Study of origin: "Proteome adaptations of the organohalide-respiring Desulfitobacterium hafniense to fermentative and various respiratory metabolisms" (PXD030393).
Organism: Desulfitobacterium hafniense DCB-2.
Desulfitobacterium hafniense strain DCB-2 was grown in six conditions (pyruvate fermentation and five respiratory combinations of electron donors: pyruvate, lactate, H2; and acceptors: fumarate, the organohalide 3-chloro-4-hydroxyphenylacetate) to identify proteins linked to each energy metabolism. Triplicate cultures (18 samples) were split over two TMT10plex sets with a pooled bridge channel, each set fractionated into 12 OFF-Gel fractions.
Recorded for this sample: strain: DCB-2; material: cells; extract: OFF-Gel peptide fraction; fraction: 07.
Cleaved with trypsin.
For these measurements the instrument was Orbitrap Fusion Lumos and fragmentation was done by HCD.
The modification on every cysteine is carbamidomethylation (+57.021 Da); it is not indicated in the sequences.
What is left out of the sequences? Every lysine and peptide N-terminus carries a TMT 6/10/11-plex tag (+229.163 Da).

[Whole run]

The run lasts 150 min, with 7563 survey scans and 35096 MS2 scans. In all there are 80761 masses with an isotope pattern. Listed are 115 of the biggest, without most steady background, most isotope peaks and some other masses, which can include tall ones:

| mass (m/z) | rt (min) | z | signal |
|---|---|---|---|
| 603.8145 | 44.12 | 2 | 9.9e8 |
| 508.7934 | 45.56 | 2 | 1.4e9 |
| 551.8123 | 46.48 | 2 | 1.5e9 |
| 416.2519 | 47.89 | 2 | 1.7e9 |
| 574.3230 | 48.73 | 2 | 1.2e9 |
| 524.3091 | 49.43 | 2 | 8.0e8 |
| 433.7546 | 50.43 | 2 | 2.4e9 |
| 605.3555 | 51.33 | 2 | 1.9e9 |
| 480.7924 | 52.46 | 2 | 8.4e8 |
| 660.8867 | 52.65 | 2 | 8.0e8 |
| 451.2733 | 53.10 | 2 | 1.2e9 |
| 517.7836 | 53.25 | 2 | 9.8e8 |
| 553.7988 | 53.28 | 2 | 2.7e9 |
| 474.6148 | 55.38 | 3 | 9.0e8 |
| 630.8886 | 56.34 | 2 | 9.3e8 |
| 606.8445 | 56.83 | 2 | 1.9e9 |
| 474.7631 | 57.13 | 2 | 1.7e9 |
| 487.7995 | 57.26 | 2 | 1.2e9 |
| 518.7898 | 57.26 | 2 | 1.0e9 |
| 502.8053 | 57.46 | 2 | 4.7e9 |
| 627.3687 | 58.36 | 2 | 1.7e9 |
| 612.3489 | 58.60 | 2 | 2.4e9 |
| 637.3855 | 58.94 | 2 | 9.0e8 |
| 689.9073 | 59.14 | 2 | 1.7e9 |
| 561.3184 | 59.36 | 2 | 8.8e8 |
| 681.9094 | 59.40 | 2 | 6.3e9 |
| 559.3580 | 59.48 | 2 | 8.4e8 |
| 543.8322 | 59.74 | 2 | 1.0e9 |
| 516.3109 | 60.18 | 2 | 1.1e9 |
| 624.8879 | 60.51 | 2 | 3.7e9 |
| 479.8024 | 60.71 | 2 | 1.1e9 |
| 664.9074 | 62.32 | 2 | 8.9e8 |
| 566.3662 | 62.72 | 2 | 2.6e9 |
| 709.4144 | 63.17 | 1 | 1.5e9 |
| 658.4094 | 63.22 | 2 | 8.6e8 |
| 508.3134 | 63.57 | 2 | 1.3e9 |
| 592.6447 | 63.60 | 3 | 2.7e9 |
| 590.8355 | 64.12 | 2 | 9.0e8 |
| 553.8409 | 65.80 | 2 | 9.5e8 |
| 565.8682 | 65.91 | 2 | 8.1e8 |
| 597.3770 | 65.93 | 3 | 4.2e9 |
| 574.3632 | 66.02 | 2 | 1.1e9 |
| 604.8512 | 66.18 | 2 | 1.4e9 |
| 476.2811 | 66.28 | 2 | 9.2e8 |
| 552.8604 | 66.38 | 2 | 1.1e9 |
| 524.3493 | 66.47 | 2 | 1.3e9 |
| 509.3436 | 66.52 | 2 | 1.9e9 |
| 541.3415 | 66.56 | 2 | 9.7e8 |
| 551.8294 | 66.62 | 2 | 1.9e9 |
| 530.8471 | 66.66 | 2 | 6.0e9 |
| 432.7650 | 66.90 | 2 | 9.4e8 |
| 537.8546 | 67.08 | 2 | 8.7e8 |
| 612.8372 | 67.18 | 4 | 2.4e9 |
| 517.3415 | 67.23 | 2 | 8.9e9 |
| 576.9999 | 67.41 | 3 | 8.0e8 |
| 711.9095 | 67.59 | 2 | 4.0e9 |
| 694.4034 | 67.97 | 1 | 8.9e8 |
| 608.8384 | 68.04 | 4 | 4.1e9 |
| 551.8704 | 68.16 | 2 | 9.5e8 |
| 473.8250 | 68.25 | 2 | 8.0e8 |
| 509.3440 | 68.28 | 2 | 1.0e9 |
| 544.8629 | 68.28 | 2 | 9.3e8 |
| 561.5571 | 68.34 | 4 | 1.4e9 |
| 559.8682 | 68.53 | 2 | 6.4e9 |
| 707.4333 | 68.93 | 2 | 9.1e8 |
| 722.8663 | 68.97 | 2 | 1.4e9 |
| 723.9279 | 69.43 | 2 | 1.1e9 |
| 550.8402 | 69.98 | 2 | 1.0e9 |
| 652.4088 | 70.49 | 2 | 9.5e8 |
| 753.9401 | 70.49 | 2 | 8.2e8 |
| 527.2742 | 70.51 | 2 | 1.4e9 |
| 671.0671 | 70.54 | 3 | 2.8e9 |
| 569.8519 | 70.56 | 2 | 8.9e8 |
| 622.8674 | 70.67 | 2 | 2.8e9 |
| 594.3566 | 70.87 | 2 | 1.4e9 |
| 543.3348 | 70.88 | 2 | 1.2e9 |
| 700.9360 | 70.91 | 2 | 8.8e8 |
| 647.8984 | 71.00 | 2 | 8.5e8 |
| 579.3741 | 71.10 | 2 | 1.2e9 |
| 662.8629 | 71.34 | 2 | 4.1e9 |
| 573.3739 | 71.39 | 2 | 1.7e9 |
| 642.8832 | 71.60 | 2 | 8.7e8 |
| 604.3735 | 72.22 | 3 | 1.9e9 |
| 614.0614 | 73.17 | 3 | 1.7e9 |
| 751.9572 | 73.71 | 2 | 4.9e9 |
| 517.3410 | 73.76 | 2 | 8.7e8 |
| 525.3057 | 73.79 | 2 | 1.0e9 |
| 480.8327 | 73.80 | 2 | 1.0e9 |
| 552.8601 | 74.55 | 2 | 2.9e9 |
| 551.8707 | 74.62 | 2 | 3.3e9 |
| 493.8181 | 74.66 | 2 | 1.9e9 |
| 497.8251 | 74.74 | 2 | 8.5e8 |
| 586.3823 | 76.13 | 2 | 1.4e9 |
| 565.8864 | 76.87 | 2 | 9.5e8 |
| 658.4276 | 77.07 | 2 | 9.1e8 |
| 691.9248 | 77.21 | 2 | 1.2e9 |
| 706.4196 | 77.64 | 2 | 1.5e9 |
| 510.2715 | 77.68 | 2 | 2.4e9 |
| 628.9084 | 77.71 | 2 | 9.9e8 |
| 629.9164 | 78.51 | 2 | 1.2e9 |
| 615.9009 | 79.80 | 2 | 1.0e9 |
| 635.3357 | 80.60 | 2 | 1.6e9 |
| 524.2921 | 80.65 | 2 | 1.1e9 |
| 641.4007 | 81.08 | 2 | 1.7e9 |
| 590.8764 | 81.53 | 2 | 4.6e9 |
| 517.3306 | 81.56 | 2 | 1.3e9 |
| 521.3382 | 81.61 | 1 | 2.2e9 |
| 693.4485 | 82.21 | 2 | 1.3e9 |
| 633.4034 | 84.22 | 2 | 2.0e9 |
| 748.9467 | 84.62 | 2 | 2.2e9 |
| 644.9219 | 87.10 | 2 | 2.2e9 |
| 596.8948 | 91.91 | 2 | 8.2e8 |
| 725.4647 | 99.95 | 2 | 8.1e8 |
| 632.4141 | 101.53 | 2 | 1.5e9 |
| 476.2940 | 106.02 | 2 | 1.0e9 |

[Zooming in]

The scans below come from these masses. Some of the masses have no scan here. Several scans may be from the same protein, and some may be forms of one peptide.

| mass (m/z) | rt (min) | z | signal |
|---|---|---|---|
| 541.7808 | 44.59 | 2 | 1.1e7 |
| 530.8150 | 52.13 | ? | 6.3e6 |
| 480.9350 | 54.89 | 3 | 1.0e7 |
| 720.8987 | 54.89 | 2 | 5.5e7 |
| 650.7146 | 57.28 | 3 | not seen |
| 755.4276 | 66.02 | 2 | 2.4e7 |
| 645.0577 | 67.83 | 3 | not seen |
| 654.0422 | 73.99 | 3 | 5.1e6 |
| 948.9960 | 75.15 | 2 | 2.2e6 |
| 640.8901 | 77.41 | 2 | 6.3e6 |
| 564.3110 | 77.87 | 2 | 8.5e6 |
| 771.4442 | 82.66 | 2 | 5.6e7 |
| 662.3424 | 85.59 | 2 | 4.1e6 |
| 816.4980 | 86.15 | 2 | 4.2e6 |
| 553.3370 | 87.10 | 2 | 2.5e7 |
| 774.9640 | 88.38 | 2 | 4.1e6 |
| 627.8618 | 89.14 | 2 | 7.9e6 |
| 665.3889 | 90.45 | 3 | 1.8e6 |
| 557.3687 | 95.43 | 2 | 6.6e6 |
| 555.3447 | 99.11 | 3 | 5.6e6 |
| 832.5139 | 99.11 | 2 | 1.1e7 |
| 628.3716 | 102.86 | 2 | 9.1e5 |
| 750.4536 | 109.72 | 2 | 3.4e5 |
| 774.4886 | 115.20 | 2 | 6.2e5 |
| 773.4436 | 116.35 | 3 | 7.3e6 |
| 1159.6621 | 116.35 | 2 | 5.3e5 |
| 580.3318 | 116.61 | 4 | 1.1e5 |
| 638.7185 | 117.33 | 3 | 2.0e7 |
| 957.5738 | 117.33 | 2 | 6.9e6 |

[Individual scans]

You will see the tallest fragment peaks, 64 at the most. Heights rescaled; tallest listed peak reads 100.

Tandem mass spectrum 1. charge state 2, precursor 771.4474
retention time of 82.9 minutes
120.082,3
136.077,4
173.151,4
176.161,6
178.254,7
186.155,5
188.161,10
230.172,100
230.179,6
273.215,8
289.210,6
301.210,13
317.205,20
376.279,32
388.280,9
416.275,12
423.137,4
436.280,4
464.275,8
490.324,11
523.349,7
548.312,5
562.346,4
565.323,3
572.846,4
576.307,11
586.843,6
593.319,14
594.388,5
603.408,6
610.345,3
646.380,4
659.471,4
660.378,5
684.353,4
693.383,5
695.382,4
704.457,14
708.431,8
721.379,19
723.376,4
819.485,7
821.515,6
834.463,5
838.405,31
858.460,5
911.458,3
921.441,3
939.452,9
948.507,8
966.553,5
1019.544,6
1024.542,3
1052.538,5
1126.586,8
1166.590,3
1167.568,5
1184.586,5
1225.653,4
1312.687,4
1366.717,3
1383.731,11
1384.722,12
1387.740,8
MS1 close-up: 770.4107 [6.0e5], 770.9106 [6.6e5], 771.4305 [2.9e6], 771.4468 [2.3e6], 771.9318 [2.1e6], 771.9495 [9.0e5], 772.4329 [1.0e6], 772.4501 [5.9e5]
Best candidate: AYEQINAFK (99%)
Source protein: Spermatogenesis-associated protein 20-like TRX domain-containing protein (Dhaf_3335, B8G2K3)
Peak identities: 120.082 [immonium F] | 136.077 [immonium Y] | 230.172 [cleaved tag] | 273.215 [a1] | 301.210 [b1] | 376.279 [y1] | 436.280 [a2] | 464.275 [b2] | 523.349 [y2] | 565.323 [a3] | 593.319 [b3] | 594.388 [y3] | 693.383 [a4] | 708.431 [y4] | 721.379 [b4] | 821.515 [y5] | 834.463 [b5] | 948.507 [b6] | 1019.544 [b7]
Apparently also in the isolation window: SVCFDTLNK, charge 2, m/z 771.43; its peaks: 416.275 [b2] | 490.324 [y2] | 576.307 [b3] | 603.408 [y3] | 704.457 [y4] | 723.376 [b4] | 819.485 [y5] | 838.405 [b5] | 939.452 [b6] | 966.553 [y6] | 1052.538 [b7] | 1126.586 [y7] | 1166.590 [b8] | 1225.653 [y8]

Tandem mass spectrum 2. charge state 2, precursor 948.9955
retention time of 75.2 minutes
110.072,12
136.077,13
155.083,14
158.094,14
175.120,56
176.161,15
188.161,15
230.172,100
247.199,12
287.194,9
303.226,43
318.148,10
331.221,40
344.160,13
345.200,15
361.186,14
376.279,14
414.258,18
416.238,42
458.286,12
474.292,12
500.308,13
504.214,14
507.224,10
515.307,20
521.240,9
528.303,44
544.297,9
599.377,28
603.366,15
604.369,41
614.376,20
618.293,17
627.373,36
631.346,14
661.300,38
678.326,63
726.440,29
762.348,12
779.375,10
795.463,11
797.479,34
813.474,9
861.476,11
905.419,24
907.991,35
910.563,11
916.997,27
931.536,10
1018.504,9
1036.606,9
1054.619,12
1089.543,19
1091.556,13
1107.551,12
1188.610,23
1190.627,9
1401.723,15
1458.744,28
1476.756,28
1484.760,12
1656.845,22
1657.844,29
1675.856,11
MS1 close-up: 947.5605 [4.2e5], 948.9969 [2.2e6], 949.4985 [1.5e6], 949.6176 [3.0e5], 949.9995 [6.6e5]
Best candidate: none found

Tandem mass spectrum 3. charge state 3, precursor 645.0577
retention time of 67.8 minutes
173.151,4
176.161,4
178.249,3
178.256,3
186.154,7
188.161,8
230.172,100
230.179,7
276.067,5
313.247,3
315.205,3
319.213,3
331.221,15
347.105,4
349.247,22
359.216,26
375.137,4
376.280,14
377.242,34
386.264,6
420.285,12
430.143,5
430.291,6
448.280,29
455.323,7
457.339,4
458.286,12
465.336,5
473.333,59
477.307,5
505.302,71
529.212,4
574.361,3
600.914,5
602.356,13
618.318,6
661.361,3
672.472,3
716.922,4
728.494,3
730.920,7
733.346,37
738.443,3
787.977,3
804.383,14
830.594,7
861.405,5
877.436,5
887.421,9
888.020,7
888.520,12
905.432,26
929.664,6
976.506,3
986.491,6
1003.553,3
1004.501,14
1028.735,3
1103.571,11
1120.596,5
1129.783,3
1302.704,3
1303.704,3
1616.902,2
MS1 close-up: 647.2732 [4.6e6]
Best candidate: EVCDATVVKPK (99%)
Source protein: Ferrous iron transport protein B (Dhaf_0292, B8G0U1)
Peak identities: 230.172 [cleaved tag] | 276.067 [CD internal] | 331.221 [a1] | 347.105 [CDA internal] | 359.216 [b1] | 375.137 [VCD internal] | 376.280 [y1] | 430.291 [a2] | 455.323 [y2-18] | 457.339 [VK internal] | 458.286 [b2] | 465.336 [y4(2+)] | 473.333 [y2] | 600.914 [y7(2+)] | 618.318 [b3] | 730.920 [b9(2+)] | 733.346 [b4] | 738.443 [y9(2+)] | 787.977 [y10(2+)] | 804.383 [b5] | 830.594 [y3] | 877.436 [a6] | 887.421 [b6-18] | 905.432 [b6] | 929.664 [y4] | 976.506 [a7] | 986.491 [b7-18] | 1004.501 [b7] | 1028.735 [y5] | 1103.571 [b8] | 1129.783 [y6]

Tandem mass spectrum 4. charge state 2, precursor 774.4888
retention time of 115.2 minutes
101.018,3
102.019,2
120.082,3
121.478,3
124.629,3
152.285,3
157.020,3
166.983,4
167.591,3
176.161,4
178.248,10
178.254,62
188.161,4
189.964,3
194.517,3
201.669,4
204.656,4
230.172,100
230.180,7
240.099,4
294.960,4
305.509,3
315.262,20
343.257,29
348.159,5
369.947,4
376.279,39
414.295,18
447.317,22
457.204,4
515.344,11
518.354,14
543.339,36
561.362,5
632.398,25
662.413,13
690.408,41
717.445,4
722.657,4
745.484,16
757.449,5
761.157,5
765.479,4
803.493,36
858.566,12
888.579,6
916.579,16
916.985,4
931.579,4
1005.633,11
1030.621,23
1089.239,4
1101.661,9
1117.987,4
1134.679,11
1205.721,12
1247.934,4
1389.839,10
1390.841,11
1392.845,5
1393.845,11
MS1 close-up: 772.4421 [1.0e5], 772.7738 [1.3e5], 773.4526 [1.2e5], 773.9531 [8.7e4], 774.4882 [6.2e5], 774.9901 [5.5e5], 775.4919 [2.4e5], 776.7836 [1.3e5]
Best candidate: LAEFLINAAK (99%)
Source protein: Transcriptional regulator, Crp/Fnr family (Dhaf_3790, B8FRP6)
Peak identities: 120.082 [immonium F] | 230.172 [cleaved tag] | 315.262 [a1] | 343.257 [b1] | 348.159 [AEF internal] | 376.279 [y1] | 414.295 [b2] | 447.317 [y2] | 515.344 [a3] | 518.354 [y3] | 543.339 [b3] | 632.398 [y4] | 662.413 [a4] | 690.408 [b4] | 745.484 [y5] | 765.479 [precursor-18(2+)] | 803.493 [b5] | 858.566 [y6] | 888.579 [a6] | 916.579 [b6] | 1005.633 [y7] | 1030.621 [b7] | 1101.661 [b8] | 1134.679 [y8] | 1205.721 [y9]

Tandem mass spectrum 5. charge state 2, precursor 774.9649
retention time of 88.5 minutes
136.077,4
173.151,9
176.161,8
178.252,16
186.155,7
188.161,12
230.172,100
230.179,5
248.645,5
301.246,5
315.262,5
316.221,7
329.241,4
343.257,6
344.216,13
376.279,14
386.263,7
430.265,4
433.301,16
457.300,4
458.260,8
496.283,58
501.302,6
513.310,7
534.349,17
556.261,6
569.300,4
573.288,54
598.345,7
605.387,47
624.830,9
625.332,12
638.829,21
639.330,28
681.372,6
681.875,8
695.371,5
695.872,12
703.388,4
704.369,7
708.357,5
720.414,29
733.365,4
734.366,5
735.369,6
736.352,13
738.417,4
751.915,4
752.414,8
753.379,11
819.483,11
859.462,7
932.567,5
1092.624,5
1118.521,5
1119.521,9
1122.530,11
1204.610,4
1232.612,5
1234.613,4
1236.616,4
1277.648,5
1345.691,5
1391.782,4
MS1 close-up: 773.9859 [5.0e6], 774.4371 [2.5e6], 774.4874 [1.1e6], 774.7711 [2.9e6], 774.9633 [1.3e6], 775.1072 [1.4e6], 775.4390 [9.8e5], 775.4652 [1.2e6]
Best candidate: VGAPTM[Dioxidation]LELK (35%)
Source protein: 60 kDa chaperonin (Dhaf_0740, B8FW18), if the peptide is right
Peak identities: 230.172 [cleaved tag] | 301.246 [a1] | 329.241 [b1] | 376.279 [y1] | 386.263 [b2] | 457.300 [b3] | 1092.624 [y7]

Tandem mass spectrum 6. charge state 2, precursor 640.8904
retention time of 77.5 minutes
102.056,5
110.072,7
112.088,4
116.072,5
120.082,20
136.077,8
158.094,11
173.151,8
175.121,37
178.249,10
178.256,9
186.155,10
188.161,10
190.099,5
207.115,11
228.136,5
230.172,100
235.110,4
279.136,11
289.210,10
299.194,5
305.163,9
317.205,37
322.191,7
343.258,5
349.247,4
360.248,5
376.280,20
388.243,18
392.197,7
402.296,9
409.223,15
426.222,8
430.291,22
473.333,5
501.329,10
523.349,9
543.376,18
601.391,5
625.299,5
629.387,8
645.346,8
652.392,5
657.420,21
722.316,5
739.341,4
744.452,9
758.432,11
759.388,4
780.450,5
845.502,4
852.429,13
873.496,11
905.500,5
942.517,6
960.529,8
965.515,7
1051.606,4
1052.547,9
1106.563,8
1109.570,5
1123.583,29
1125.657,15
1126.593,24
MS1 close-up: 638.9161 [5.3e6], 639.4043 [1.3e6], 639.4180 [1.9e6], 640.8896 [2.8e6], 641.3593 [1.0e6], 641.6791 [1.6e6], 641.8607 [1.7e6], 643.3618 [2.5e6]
Best candidate: SALQEFK (99%)
Source protein: Methyltransferase type 11 (Dhaf_2219, B8FSP1)
Peak identities: 102.056 [immonium E] | 120.082 [immonium F] | 230.172 [cleaved tag] | 289.210 [a1] | 317.205 [b1] | 360.248 [a2] | 376.280 [y1] | 388.243 [b2] | 473.333 [a3] | 501.329 [b3] | 523.349 [y2] | 601.391 [a4] | 629.387 [b4] | 652.392 [y3] | 758.432 [b5] | 780.450 [y4] | 905.500 [b6]

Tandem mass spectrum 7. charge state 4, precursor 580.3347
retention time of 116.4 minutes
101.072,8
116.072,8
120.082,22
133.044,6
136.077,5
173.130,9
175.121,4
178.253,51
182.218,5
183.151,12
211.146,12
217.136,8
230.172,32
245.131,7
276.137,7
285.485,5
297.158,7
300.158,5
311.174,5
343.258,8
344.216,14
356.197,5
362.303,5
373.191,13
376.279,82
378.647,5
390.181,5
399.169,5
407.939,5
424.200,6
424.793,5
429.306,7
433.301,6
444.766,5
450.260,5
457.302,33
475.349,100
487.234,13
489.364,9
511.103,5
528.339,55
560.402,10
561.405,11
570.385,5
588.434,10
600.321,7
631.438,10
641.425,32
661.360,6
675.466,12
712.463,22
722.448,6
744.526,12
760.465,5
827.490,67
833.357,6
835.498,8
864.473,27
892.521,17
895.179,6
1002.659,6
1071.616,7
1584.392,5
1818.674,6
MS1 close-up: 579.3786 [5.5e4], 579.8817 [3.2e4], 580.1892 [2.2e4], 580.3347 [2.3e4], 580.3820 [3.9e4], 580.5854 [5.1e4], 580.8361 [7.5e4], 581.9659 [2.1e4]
Best candidate: NIALADPFQNLGCSIVK (99%)
Source protein: 60 kDa chaperonin (Dhaf_0740, B8FW18)
Peak identities: 101.072 [immonium Q] | 120.082 [immonium F] | 133.044 [immonium C(cam)] | 217.136 [PF-28 internal] | 230.172 [cleaved tag] | 245.131 [PF internal] | 276.137 [FQ internal] | 300.158 [LAD internal] | 344.216 [b1] | 356.197 [QNL internal] | 373.191 [PFQ internal] | 376.279 [y1] | 390.181 [FQN internal] | 429.306 [a2] | 457.302 [b2] | 475.349 [y2] | 487.234 [PFQN internal] | 528.339 [b3] | 588.434 [y3] | 600.321 [PFQNL internal] | 641.425 [b4] | 675.466 [y4] | 712.463 [b5] | 827.490 [b6] | 835.498 [y5] | 892.521 [y6] | 1071.616 [b8]

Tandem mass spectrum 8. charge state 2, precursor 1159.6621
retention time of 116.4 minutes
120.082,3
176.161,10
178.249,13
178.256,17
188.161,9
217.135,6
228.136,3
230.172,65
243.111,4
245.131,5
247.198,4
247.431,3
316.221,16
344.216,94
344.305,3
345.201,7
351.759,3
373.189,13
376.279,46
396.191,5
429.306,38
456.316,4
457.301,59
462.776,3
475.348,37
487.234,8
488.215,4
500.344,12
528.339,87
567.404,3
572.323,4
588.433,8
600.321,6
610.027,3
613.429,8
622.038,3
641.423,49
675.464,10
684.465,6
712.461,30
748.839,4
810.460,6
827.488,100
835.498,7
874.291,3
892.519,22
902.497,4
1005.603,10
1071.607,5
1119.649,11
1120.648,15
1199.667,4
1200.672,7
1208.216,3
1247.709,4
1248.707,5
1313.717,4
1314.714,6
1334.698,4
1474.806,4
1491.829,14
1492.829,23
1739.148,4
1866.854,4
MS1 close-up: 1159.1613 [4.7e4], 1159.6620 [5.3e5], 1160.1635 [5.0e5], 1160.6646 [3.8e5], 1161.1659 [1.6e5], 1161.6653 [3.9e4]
Same neutral mass as scan 7, in a different charge state and at about the same time. Shared peaks include that scan's b6, b8, y1, y2, y3, y4, y5 and y6.
Best candidate: NIALADPFQNLGCSIVK (99%)
Source protein: 60 kDa chaperonin (Dhaf_0740, B8FW18)
Peak identities: 120.082 [immonium F] | 217.135 [PF-28 internal] | 228.136 [NL internal] | 230.172 [cleaved tag] | 243.111 [QN internal] | 245.131 [PF internal] | 316.221 [a1] | 344.216 [b1] | 373.189 [PFQ internal] | 376.279 [y1] | 429.306 [a2] | 457.301 [b2] | 475.348 [y2] | 487.234 [PFQN internal] | 488.215 [DPFQ internal] | 500.344 [a3] | 528.339 [b3] | 588.433 [y3] | 600.321 [PFQNL internal] | 613.429 [a4] | 641.423 [b4] | 675.464 [y4] | 684.465 [a5] | 712.461 [b5] | 810.460 [b6-17] | 827.488 [b6] | 835.498 [y5] | 892.519 [y6] | 1005.603 [y7] | 1071.607 [b8] | 1119.649 [y8] | 1120.648 [y8 M+1] | 1199.667 [b9] | 1247.709 [y9] | 1248.707 [y9 M+1] | 1313.717 [b10] | 1314.714 [b10 M+1] | 1474.806 [y11-17] | 1491.829 [y11] | 1492.829 [y11 M+1]

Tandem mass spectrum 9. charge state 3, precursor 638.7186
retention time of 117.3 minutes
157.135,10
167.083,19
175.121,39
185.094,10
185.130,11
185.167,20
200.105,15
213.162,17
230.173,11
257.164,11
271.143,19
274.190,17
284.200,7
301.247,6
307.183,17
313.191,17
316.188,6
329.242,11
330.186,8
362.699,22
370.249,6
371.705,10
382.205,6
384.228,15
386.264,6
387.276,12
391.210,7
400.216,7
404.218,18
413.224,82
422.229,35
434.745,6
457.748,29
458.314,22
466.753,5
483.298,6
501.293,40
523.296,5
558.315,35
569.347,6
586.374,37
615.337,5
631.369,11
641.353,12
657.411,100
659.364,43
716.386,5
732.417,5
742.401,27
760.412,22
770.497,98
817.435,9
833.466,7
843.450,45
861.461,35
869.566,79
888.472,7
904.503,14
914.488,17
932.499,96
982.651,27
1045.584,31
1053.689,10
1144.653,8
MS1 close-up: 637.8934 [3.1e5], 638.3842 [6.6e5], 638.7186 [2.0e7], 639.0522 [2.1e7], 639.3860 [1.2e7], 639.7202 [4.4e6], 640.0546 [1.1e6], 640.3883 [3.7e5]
Best candidate: VGDGTTTAIVLAQALVR (99%)
Source protein: 60 kDa chaperonin (Dhaf_0740, B8FW18)
Peak identities: 157.135 [AI-28 internal] | 175.121 [y1] | 185.130 [AI internal] | 185.167 [IV-28 internal] | 200.105 [AQ internal] | 213.162 [IV internal] | 230.173 [cleaved tag] | 257.164 [y2-17] | 271.143 [AQA internal] | 274.190 [y2] | 284.200 [AIV internal] | 301.247 [a1] | 313.191 [LAQ internal] | 329.242 [b1] | 370.249 [y3-17] | 384.228 [LAQA internal] | 386.264 [b2] | 387.276 [y3] | 458.314 [y4] | 501.293 [b3] | 558.315 [b4] | 569.347 [y5-17] | 586.374 [y5] | 631.369 [a5] | 641.353 [b5-18] | 657.411 [y6] | 659.364 [b5] | 732.417 [a6] | 742.401 [b6-18] | 760.412 [b6] | 770.497 [y7] | 833.466 [a7] | 843.450 [b7-18] | 861.461 [b7] | 869.566 [y8] | 904.503 [a8] | 914.488 [b8-18] | 932.499 [b8] | 982.651 [y9] | 1045.584 [b9] | 1053.689 [y10] | 1144.653 [b10]

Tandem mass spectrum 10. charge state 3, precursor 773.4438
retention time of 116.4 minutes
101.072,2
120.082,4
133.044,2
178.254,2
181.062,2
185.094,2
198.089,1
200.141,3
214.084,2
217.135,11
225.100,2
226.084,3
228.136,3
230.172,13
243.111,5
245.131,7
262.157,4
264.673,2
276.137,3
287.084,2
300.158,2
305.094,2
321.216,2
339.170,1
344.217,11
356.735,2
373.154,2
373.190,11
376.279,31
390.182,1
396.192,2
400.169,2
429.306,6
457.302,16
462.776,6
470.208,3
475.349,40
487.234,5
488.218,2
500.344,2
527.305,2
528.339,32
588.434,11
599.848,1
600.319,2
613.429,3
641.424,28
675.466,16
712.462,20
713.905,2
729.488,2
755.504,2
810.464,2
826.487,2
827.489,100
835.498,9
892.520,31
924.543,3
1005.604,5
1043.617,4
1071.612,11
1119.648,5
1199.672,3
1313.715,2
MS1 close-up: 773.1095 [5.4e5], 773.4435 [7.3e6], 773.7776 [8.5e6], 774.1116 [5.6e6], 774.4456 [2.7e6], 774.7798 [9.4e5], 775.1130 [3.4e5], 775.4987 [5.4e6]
Same neutral mass as scan 8, at another charge and at about the same time. Shared peaks include that scan's y1, y2, y3, y4, y5, y6, y7 and y8.
Best candidate: NIALADPFQNLGCSIVK (99%)
Source protein: 60 kDa chaperonin (Dhaf_0740, B8FW18)
Peak identities: 101.072 [immonium Q] | 120.082 [immonium F] | 133.044 [immonium C(cam)] | 200.141 [NL-28 internal] | 217.135 [PF-28 internal] | 228.136 [NL internal] | 230.172 [cleaved tag] | 243.111 [QN internal] | 245.131 [PF internal] | 276.137 [FQ internal] | 287.084 [GCS-18 internal] | 300.158 [LAD internal] | 305.094 [GCS internal] | 344.217 [b1] | 373.190 [PFQ internal] | 376.279 [y1] | 390.182 [FQN internal] | 429.306 [a2] | 457.302 [b2] | 475.349 [y2] | 487.234 [PFQN internal] | 488.218 [DPFQ internal] | 500.344 [a3] | 528.339 [b3] | 588.434 [y3] | 600.319 [PFQNL internal] | 613.429 [a4] | 641.424 [b4] | 675.466 [y4] | 712.462 [b5] | 810.464 [b6-17] | 827.489 [b6] | 835.498 [y5] | 892.520 [y6] | 924.543 [b7] | 1005.604 [y7] | 1043.617 [a8] | 1071.612 [b8] | 1119.648 [y8] | 1199.672 [b9] | 1313.715 [b10]

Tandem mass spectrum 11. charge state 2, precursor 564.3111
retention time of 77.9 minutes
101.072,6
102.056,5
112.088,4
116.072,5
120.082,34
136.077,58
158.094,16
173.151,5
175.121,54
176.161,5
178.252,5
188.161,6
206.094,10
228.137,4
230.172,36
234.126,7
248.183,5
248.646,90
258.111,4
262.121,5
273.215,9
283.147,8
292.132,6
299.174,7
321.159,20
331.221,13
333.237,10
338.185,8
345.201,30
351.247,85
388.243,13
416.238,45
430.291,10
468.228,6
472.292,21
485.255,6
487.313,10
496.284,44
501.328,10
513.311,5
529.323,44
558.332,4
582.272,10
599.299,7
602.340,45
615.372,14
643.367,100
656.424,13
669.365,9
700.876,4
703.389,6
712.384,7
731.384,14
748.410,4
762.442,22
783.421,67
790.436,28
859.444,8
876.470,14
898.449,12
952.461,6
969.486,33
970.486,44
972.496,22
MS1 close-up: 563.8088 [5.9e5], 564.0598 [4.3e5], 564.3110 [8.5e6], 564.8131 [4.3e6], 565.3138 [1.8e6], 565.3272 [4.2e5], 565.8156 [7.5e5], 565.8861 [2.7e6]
Best candidate: DALNFYR (99%)
Source protein: 3-demethylubiquinone-9 3-methyltransferase (Dhaf_1590, B8FPB4)
Peak identities: 112.088 [immonium R-17] | 120.082 [immonium F] | 136.077 [immonium Y] | 158.094 [y1-17] | 175.121 [y1] | 228.137 [LN internal] | 230.172 [cleaved tag] | 234.126 [NF-28 internal] | 262.121 [NF internal] | 299.174 [ALN internal] | 321.159 [y2-17] | 338.185 [y2] | 345.201 [b1] | 388.243 [a2] | 416.238 [b2] | 468.228 [y3-17] | 485.255 [y3] | 501.328 [a3] | 529.323 [b3] | 582.272 [y4-17] | 599.299 [y4] | 615.372 [a4] | 643.367 [b4] | 712.384 [y5] | 762.442 [a5] | 783.421 [y6] | 790.436 [b5]

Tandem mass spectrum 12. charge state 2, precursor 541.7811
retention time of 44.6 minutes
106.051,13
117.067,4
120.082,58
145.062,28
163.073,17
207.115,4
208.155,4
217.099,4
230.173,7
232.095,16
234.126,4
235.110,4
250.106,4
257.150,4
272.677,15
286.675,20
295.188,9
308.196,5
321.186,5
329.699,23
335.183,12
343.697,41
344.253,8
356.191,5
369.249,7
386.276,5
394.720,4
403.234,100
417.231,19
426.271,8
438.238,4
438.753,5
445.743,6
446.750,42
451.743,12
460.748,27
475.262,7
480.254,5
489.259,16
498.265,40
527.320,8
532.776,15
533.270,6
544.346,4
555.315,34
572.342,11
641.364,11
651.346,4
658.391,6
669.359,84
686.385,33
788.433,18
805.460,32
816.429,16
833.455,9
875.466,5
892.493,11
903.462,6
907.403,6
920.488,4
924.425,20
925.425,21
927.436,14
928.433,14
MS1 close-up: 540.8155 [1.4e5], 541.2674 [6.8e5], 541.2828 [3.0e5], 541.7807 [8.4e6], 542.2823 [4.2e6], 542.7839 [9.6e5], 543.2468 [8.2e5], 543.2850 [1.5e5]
Best candidate: RGENFSGS (99%)
Source protein: Dihydropteroate synthase (Dhaf_0151, B8FZD6)
Peak identities: 106.051 [y1] | 120.082 [immonium F] | 145.062 [y2-18] | 163.073 [y2] | 207.115 [FS-28 internal] | 217.099 [FS-18 internal] | 230.173 [cleaved tag] | 232.095 [y3-18] | 235.110 [FS internal] | 250.106 [y3] | 335.183 [b4-17(2+)] | 343.697 [b4(2+)] | 386.276 [b1] | 417.231 [b5(2+)] | 426.271 [b2-17] | 451.743 [b6-18(2+)] | 460.748 [b6(2+)] | 480.254 [b7-18(2+)] | 489.259 [b7(2+)] | 532.776 [precursor-18(2+)] | 533.270 [precursor-17(2+)] | 544.346 [a3] | 555.315 [b3-17] | 572.342 [b3] | 658.391 [a4] | 669.359 [b4-17] | 686.385 [b4] | 805.460 [a5] | 816.429 [b5-17] | 833.455 [b5] | 892.493 [a6] | 903.462 [b6-17] | 920.488 [b6]

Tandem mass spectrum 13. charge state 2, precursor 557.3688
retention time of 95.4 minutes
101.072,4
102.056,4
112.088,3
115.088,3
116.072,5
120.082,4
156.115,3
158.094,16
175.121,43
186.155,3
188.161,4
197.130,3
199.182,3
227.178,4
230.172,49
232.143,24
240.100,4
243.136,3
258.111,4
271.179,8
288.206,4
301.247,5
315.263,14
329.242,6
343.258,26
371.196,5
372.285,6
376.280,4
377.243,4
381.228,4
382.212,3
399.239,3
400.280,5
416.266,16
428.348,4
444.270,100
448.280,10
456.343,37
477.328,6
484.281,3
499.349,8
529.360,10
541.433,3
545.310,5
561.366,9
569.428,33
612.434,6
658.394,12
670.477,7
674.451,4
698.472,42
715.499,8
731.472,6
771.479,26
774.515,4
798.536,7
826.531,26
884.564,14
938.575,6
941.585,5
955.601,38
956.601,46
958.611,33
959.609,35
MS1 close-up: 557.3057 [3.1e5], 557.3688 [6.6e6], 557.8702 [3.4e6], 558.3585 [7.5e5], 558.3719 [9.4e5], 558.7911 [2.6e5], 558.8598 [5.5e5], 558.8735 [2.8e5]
Best candidate: LLLEQLR (99%)
Source protein: Ribosome biogenesis GTPase A (Dhaf_3753, B8FRK9)
Peak identities: 101.072 [immonium Q] | 102.056 [immonium E] | 112.088 [immonium R-17] | 158.094 [y1-17] | 175.121 [y1] | 230.172 [cleaved tag] | 271.179 [y2-17] | 288.206 [y2] | 315.263 [a1] | 343.258 [b1] | 371.196 [LEQ internal] | 377.243 [y6-18(2+)] | 399.239 [y3-17] | 416.266 [y3] | 428.348 [a2] | 456.343 [b2] | 484.281 [LLEQ internal] | 541.433 [a3] | 545.310 [y4] | 569.428 [b3] | 658.394 [y5] | 670.477 [a4] | 698.472 [b4] | 771.479 [y6] | 798.536 [a5] | 826.531 [b5]

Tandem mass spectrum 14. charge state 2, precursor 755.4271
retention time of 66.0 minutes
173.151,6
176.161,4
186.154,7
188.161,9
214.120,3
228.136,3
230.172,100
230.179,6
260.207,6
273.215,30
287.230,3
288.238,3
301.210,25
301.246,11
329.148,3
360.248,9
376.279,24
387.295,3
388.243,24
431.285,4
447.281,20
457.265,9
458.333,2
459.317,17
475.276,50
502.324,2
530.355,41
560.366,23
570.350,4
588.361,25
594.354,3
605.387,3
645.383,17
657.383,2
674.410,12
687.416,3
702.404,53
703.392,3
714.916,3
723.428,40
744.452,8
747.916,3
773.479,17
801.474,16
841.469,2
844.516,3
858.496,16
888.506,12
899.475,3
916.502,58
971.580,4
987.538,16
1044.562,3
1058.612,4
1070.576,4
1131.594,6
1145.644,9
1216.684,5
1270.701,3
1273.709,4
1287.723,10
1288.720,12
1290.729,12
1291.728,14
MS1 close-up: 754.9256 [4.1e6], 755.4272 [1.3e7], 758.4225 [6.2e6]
Best candidate: ASSINVDAM[Oxidation]K (99%)
Source protein: Inner-membrane translocator (Dhaf_1946, B8FR71)
Peak identities: 214.120 [NV internal] | 228.136 [IN internal] | 230.172 [cleaved tag] | 273.215 [a1] | 301.210 [b1] | 329.148 [NVD internal] | 360.248 [a2] | 376.279 [y1] | 388.243 [b2] | 447.281 [a3] | 457.265 [b3-18] | 459.317 [y2-64] | 475.276 [b3] | 530.355 [y3-64] | 560.366 [a4] | 570.350 [b4-18] | 588.361 [b4] | 594.354 [y3] | 645.383 [y4-64] | 674.410 [a5] | 702.404 [b5] | 723.428 [precursor-64(2+)] | 744.452 [y5-64] | 773.479 [a6] | 801.474 [b6] | 858.496 [y6-64] | 888.506 [a7] | 899.475 [b7-17] | 916.502 [b7] | 971.580 [y7-64] | 987.538 [b8] | 1058.612 [y8-64] | 1070.576 [b9-64] | 1145.644 [y9-64]

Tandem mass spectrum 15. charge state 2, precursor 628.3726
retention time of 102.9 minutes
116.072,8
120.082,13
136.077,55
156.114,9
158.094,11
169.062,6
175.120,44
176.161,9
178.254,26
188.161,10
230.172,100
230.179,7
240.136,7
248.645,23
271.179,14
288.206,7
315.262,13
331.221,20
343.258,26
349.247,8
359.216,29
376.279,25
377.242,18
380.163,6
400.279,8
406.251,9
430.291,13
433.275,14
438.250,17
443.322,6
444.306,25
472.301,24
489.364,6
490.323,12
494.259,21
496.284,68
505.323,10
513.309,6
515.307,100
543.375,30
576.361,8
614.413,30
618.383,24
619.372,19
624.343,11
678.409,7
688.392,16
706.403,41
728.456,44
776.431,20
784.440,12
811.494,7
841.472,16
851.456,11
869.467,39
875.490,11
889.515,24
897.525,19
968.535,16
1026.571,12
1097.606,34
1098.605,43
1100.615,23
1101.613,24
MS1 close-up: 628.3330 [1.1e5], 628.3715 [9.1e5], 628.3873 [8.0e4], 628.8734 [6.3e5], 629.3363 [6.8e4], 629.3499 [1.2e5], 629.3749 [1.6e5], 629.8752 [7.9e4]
Best candidate: EIFSYVLR (99%)
Source protein: Spermatogenesis-associated protein 20-like TRX domain-containing protein (Dhaf_3335, B8G2K3)
Peak identities: 120.082 [immonium F] | 136.077 [immonium Y] | 158.094 [y1-17] | 175.120 [y1] | 230.172 [cleaved tag] | 271.179 [y2-17] | 288.206 [y2] | 331.221 [a1] | 359.216 [b1] | 444.306 [a2] | 472.301 [b2] | 619.372 [b3] | 678.409 [a4] | 688.392 [b4-18] | 706.403 [b4] | 784.440 [y6] | 841.472 [a5] | 851.456 [b5-18] | 869.467 [b5] | 897.525 [y7] | 968.535 [b6]

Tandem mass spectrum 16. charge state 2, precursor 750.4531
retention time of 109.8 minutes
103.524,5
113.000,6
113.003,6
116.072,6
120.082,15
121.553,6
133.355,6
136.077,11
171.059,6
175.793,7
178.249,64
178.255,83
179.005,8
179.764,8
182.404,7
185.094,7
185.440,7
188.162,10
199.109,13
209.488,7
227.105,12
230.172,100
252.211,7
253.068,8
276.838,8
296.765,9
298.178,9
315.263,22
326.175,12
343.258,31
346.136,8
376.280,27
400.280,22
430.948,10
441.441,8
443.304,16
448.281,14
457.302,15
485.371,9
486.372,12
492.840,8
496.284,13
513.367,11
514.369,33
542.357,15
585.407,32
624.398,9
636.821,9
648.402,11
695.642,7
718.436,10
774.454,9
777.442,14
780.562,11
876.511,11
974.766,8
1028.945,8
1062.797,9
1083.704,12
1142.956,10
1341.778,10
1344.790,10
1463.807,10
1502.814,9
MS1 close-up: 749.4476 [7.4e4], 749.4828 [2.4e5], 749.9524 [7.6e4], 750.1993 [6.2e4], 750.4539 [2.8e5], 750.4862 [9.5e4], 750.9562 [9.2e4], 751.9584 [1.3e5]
Best candidate: unidentified

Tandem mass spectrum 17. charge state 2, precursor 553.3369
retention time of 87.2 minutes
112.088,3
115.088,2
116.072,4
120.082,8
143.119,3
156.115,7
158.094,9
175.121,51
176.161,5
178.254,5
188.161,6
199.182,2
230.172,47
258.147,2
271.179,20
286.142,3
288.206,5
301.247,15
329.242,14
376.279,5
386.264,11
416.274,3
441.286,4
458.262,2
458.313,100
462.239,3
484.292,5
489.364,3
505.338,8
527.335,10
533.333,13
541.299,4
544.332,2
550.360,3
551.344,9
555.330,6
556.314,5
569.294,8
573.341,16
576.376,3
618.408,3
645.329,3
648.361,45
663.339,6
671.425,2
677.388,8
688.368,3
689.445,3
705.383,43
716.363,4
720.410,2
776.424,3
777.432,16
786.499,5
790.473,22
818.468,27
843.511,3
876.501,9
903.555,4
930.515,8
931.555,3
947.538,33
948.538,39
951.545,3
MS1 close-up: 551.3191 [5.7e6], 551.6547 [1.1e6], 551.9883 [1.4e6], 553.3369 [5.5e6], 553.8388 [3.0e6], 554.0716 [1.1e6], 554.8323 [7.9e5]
Best candidate: VGFN[Deamidated]GIIR (99%)
Source protein: 60 kDa chaperonin (Dhaf_0740, B8FW18)
Peak identities: 112.088 [immonium R-17] | 120.082 [immonium F] | 158.094 [y1-17] | 175.121 [y1] | 230.172 [cleaved tag] | 271.179 [y2-17] | 286.142 [N[Deamidated]GI internal] | 288.206 [y2] | 301.247 [a1] | 329.242 [b1] | 386.264 [b2] | 441.286 [y4-17] | 458.313 [y4] | 505.338 [a3] | 533.333 [b3] | 544.332 [precursor-18(2+)] | 556.314 [y5-17] | 573.341 [y5] | 648.361 [b4] | 677.388 [a5] | 705.383 [b5] | 720.410 [y6] | 777.432 [y7] | 790.473 [a6] | 818.468 [b6] | 903.555 [a7] | 931.555 [b7]

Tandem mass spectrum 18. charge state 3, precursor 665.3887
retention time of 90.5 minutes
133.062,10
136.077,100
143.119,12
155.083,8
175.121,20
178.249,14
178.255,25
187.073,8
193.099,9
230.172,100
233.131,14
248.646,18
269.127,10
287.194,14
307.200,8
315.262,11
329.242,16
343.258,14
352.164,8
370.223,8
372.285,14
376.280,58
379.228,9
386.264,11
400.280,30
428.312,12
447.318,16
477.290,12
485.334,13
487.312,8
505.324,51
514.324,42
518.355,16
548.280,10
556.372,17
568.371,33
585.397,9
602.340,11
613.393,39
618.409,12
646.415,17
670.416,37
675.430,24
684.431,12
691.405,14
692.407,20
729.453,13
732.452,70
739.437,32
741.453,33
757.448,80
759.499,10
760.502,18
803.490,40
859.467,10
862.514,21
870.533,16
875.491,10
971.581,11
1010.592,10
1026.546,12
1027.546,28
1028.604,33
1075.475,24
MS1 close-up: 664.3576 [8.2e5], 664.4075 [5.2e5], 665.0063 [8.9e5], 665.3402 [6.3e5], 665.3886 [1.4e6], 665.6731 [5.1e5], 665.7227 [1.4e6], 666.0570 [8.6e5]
Best candidate: VVGAGGSLTGYAGGLEK (99%)
Source protein: Methylated-DNA--protein-cysteine methyltransferase (Dhaf_2103, B8FS01)
Peak identities: 136.077 [immonium Y] | 230.172 [cleaved tag] | 329.242 [b1] | 376.280 [y1] | 428.312 [b2] | 485.334 [b3] | 487.312 [y2-18] | 505.324 [y2] | 556.372 [b4] | 585.397 [a5] | 613.393 [b5] | 618.409 [y3] | 670.416 [b6] | 675.430 [y4] | 729.453 [a7] | 732.452 [y5] | 739.437 [b7-18] | 757.448 [b7] | 803.490 [y6] | 870.533 [b8] | 971.581 [b9] | 1010.592 [b10-18] | 1028.604 [b10]

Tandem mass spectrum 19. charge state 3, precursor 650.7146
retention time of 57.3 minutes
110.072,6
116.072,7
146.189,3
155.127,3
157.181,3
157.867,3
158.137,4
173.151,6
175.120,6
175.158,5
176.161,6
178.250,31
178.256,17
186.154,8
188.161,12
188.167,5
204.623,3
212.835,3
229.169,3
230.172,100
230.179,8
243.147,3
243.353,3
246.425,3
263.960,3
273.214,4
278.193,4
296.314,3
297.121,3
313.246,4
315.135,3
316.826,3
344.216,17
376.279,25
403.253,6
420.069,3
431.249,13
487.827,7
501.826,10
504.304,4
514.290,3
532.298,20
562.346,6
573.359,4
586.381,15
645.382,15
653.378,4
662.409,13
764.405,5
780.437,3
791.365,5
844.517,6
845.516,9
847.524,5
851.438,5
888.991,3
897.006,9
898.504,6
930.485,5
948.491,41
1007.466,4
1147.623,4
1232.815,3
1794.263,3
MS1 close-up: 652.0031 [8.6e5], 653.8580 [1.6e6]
Best candidate: NSTLKPSDSGEK (99%)
Source protein: site-specific DNA-methyltransferase (adenine-specific) (Dhaf_2617, B8FVD4)
Peak identities: 230.172 [cleaved tag] | 344.216 [b1] | 376.279 [y1] | 403.253 [a2] | 431.249 [b2] | 501.826 [b5(2+)] | 504.304 [a3] | 514.290 [b3-18] | 532.298 [b3] | 562.346 [y3] | 645.382 [b4] | 653.378 [y8(2+)] | 764.405 [y5] | 851.438 [y6] | 930.485 [y7-18] | 948.491 [y7]

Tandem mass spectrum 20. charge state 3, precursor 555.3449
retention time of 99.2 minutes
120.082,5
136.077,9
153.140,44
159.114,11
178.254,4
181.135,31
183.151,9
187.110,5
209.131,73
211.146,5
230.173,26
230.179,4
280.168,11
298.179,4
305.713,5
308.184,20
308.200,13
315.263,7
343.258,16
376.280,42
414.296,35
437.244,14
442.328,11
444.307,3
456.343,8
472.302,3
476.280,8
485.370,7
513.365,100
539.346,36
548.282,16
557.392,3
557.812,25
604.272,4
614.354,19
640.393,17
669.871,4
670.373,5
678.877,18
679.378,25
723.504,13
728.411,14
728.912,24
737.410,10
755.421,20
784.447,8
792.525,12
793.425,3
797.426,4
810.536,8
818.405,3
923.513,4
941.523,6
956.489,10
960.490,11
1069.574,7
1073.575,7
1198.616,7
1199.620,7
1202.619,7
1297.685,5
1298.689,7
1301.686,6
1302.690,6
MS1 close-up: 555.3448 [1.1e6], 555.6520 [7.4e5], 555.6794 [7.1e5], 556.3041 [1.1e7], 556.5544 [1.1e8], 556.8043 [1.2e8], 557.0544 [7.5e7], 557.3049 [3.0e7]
Best candidate: IAVPISVDTYK (99%)
Source protein: Dihydropteroate synthase (Dhaf_0151, B8FZD6)
Peak identities: 136.077 [immonium Y] | 230.173 [cleaved tag] | 280.168 [PIS-18 internal] | 298.179 [PIS internal] | 315.263 [a1] | 343.258 [b1] | 376.280 [y1] | 414.296 [b2] | 485.370 [a3] | 513.365 [b3] | 539.346 [y2] | 640.393 [y3] | 723.504 [b5] | 737.410 [y4-18] | 755.421 [y4] | 792.525 [b6-18] | 810.536 [b6] | 923.513 [y6-18] | 941.523 [y6]

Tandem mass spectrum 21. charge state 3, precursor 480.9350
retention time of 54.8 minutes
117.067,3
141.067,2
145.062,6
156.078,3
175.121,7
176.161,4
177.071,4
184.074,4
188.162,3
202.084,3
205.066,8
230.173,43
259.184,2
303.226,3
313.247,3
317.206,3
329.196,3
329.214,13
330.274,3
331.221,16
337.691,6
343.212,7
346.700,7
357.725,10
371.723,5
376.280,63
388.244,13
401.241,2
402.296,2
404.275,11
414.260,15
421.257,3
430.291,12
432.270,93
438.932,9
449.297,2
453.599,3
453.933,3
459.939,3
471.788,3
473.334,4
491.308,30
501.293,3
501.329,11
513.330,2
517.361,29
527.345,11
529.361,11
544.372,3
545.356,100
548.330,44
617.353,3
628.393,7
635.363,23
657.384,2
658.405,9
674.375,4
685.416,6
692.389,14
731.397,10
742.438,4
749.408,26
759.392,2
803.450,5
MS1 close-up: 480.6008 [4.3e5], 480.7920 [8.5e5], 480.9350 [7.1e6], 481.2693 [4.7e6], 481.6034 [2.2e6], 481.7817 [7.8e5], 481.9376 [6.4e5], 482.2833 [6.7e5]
Best candidate: TTIM[Oxidation]GGSGDK (99%)
Source protein: 60 kDa chaperonin (Dhaf_0740, B8FW18)
Peak identities: 117.067 [GS-28 internal] | 145.062 [GS internal] | 177.071 [M[Oxidation]G-28 internal] | 184.074 [GGS-18 internal] | 202.084 [GGS internal] | 205.066 [M[Oxidation]G internal] | 230.173 [cleaved tag] | 303.226 [a1] | 331.221 [b1] | 337.691 [y5-18(2+)] | 346.700 [y5(2+)] | 376.280 [y1] | 404.275 [a2] | 414.260 [b2-18] | 432.270 [b2] | 491.308 [y2] | 517.361 [a3] | 527.345 [b3-18] | 545.356 [b3] | 548.330 [y3] | 617.353 [y4-18] | 628.393 [b4-64] | 635.363 [y4] | 674.375 [b4-18] | 685.416 [b5-64] | 692.389 [b4] | 731.397 [b5-18] | 742.438 [b6-64] | 749.408 [b5]

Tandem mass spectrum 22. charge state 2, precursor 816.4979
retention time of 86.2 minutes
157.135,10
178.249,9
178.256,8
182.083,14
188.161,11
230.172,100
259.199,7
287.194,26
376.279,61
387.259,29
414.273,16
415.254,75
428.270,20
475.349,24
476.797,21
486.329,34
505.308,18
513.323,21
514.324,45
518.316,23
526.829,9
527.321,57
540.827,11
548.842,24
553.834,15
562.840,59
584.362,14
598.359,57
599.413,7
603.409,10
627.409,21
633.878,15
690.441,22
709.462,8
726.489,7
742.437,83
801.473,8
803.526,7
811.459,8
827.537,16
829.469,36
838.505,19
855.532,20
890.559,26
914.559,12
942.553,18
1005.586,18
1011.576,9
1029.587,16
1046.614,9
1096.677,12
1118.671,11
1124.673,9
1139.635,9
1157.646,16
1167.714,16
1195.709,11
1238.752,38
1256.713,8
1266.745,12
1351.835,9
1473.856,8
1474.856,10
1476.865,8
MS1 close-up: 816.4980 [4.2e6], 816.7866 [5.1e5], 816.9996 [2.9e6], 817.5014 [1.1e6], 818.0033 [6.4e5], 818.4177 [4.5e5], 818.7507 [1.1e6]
Best candidate: GQVIDSLSQVK (99%)
Source protein: Uncharacterized protein (Dhaf_2753, B8FWG6)
Peak identities: 230.172 [cleaved tag] | 259.199 [a1] | 287.194 [b1] | 376.279 [y1] | 387.259 [a2] | 415.254 [b2] | 475.349 [y2] | 486.329 [a3] | 514.324 [b3] | 599.413 [a4] | 603.409 [y3] | 627.409 [b4] | 690.441 [y4] | 742.437 [b5] | 801.473 [a6] | 803.526 [y5] | 811.459 [b6-18] | 829.469 [b6] | 890.559 [y6] | 914.559 [a7] | 942.553 [b7] | 1005.586 [y7] | 1011.576 [b8-18] | 1029.587 [b8] | 1118.671 [y8] | 1139.635 [b9-18] | 1157.646 [b9] | 1256.713 [b10]

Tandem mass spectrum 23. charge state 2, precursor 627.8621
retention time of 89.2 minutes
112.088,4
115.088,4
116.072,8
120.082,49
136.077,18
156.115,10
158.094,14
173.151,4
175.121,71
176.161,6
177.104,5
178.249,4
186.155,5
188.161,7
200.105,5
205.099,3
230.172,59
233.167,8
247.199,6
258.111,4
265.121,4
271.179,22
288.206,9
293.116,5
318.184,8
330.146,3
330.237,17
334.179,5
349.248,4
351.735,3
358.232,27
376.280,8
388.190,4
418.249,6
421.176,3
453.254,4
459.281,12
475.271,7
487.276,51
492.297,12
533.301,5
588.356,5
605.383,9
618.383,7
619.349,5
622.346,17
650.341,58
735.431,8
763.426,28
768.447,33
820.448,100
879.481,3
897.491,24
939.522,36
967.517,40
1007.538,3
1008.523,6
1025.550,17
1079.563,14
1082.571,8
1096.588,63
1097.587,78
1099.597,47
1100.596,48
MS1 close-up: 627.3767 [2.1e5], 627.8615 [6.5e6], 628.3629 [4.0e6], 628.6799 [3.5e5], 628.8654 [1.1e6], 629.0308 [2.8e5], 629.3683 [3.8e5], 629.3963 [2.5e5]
Best candidate: QEYLGFIR (99%)
Source protein: Uncharacterized protein (Dhaf_2753, B8FWG6)
Peak identities: 112.088 [immonium R-17] | 120.082 [immonium F] | 136.077 [immonium Y] | 158.094 [y1-17] | 175.121 [y1] | 177.104 [GF-28 internal] | 205.099 [GF internal] | 230.172 [cleaved tag] | 265.121 [EY-28 internal] | 271.179 [y2-17] | 288.206 [y2] | 293.116 [EY internal] | 318.184 [LGF internal] | 330.237 [a1] | 334.179 [YLG internal] | 358.232 [b1] | 418.249 [y3-17] | 459.281 [a2] | 475.271 [y4-17] | 487.276 [b2] | 492.297 [y4] | 588.356 [y5-17] | 605.383 [y5] | 619.349 [precursor-17(2+)] | 622.346 [a3] | 650.341 [b3] | 735.431 [a4] | 763.426 [b4] | 768.447 [y6] | 820.448 [b5] | 879.481 [y7-18] | 897.491 [y7] | 939.522 [a6] | 967.517 [b6]

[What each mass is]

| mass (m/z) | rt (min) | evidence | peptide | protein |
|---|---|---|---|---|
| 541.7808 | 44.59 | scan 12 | RGENFSGS | Dihydropteroate synthase (B8FZD6) |
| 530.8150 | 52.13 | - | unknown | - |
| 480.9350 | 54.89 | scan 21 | TTIM[Oxidation]GGSGDK | 60 kDa chaperonin (B8FW18) |
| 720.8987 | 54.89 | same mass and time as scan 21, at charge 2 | TTIM[Oxidation]GGSGDK | 60 kDa chaperonin (B8FW18) |
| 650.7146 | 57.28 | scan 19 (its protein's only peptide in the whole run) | NSTLKPSDSGEK | site-specific DNA-methyltransferase (adenine-specific) (B8FVD4) (rests on one peptide) |
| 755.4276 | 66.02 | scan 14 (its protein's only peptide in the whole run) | ASSINVDAM[Oxidation]K | Inner-membrane translocator (B8FR71) (rests on one peptide) |
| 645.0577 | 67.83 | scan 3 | EVCDATVVKPK | Ferrous iron transport protein B (B8G0U1) |
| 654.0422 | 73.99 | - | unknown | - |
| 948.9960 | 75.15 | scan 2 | unknown | - |
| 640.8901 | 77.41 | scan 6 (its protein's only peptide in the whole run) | SALQEFK | Methyltransferase type 11 (B8FSP1) (rests on one peptide) |
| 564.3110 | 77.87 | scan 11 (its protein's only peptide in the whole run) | DALNFYR | 3-demethylubiquinone-9 3-methyltransferase (B8FPB4) (rests on one peptide) |
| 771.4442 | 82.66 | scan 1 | AYEQINAFK | Spermatogenesis-associated protein 20-like TRX domain-containing protein (B8G2K3) |
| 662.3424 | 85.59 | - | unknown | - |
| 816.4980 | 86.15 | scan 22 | GQVIDSLSQVK | Uncharacterized protein (B8FWG6) |
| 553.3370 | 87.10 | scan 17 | VGFN[Deamidated]GIIR | 60 kDa chaperonin (B8FW18) |
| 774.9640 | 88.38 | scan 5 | VGAPTM[Dioxidation]LELK (only a guess) | 60 kDa chaperonin (B8FW18), if the peptide is right |
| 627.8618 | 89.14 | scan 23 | QEYLGFIR | Uncharacterized protein (B8FWG6) |
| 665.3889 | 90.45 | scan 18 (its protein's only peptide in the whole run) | VVGAGGSLTGYAGGLEK | Methylated-DNA--protein-cysteine methyltransferase (B8FS01) (rests on one peptide) |
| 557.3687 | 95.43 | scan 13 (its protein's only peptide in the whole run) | LLLEQLR | Ribosome biogenesis GTPase A (B8FRK9) (rests on one peptide) |
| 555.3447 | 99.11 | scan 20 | IAVPISVDTYK | Dihydropteroate synthase (B8FZD6) |
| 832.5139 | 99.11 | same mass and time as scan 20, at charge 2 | IAVPISVDTYK | Dihydropteroate synthase (B8FZD6) |
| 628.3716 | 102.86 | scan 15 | EIFSYVLR | Spermatogenesis-associated protein 20-like TRX domain-containing protein (B8G2K3) |
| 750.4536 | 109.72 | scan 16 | unknown | - |
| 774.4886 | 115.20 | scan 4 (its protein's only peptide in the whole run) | LAEFLINAAK | Transcriptional regulator, Crp/Fnr family (B8FRP6) (rests on one peptide) |
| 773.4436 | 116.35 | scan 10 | NIALADPFQNLGCSIVK | 60 kDa chaperonin (B8FW18) |
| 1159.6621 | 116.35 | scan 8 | NIALADPFQNLGCSIVK | 60 kDa chaperonin (B8FW18) |
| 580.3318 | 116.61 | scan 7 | NIALADPFQNLGCSIVK | 60 kDa chaperonin (B8FW18) |
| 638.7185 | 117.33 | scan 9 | VGDGTTTAIVLAQALVR | 60 kDa chaperonin (B8FW18) |
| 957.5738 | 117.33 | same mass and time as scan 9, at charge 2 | VGDGTTTAIVLAQALVR | 60 kDa chaperonin (B8FW18) |

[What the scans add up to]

- Scans 1 and 15: 2 peptides of Spermatogenesis-associated protein 20-like TRX domain-containing protein (Dhaf_3335, B8G2K3). These scans cover residues 316-323 and 587-595 of its 699 residues.
- Scans 7, 8, 9, 10, 17 and 21: 4 peptides of 60 kDa chaperonin (Dhaf_0740, B8FW18). These scans cover residues 58-74, 84-100, 167-174 and 328-337 of its 523 residues. Scan 5 may belong here too.
- Scans 12 and 20: 2 peptides of Dihydropteroate synthase (Dhaf_0151, B8FZD6). These scans cover residues 215-225 and 400-407 of its 407 residues.
- Scans 22 and 23: 2 peptides of Uncharacterized protein (Dhaf_2753, B8FWG6). These scans cover residues 35-53 of its 57 residues.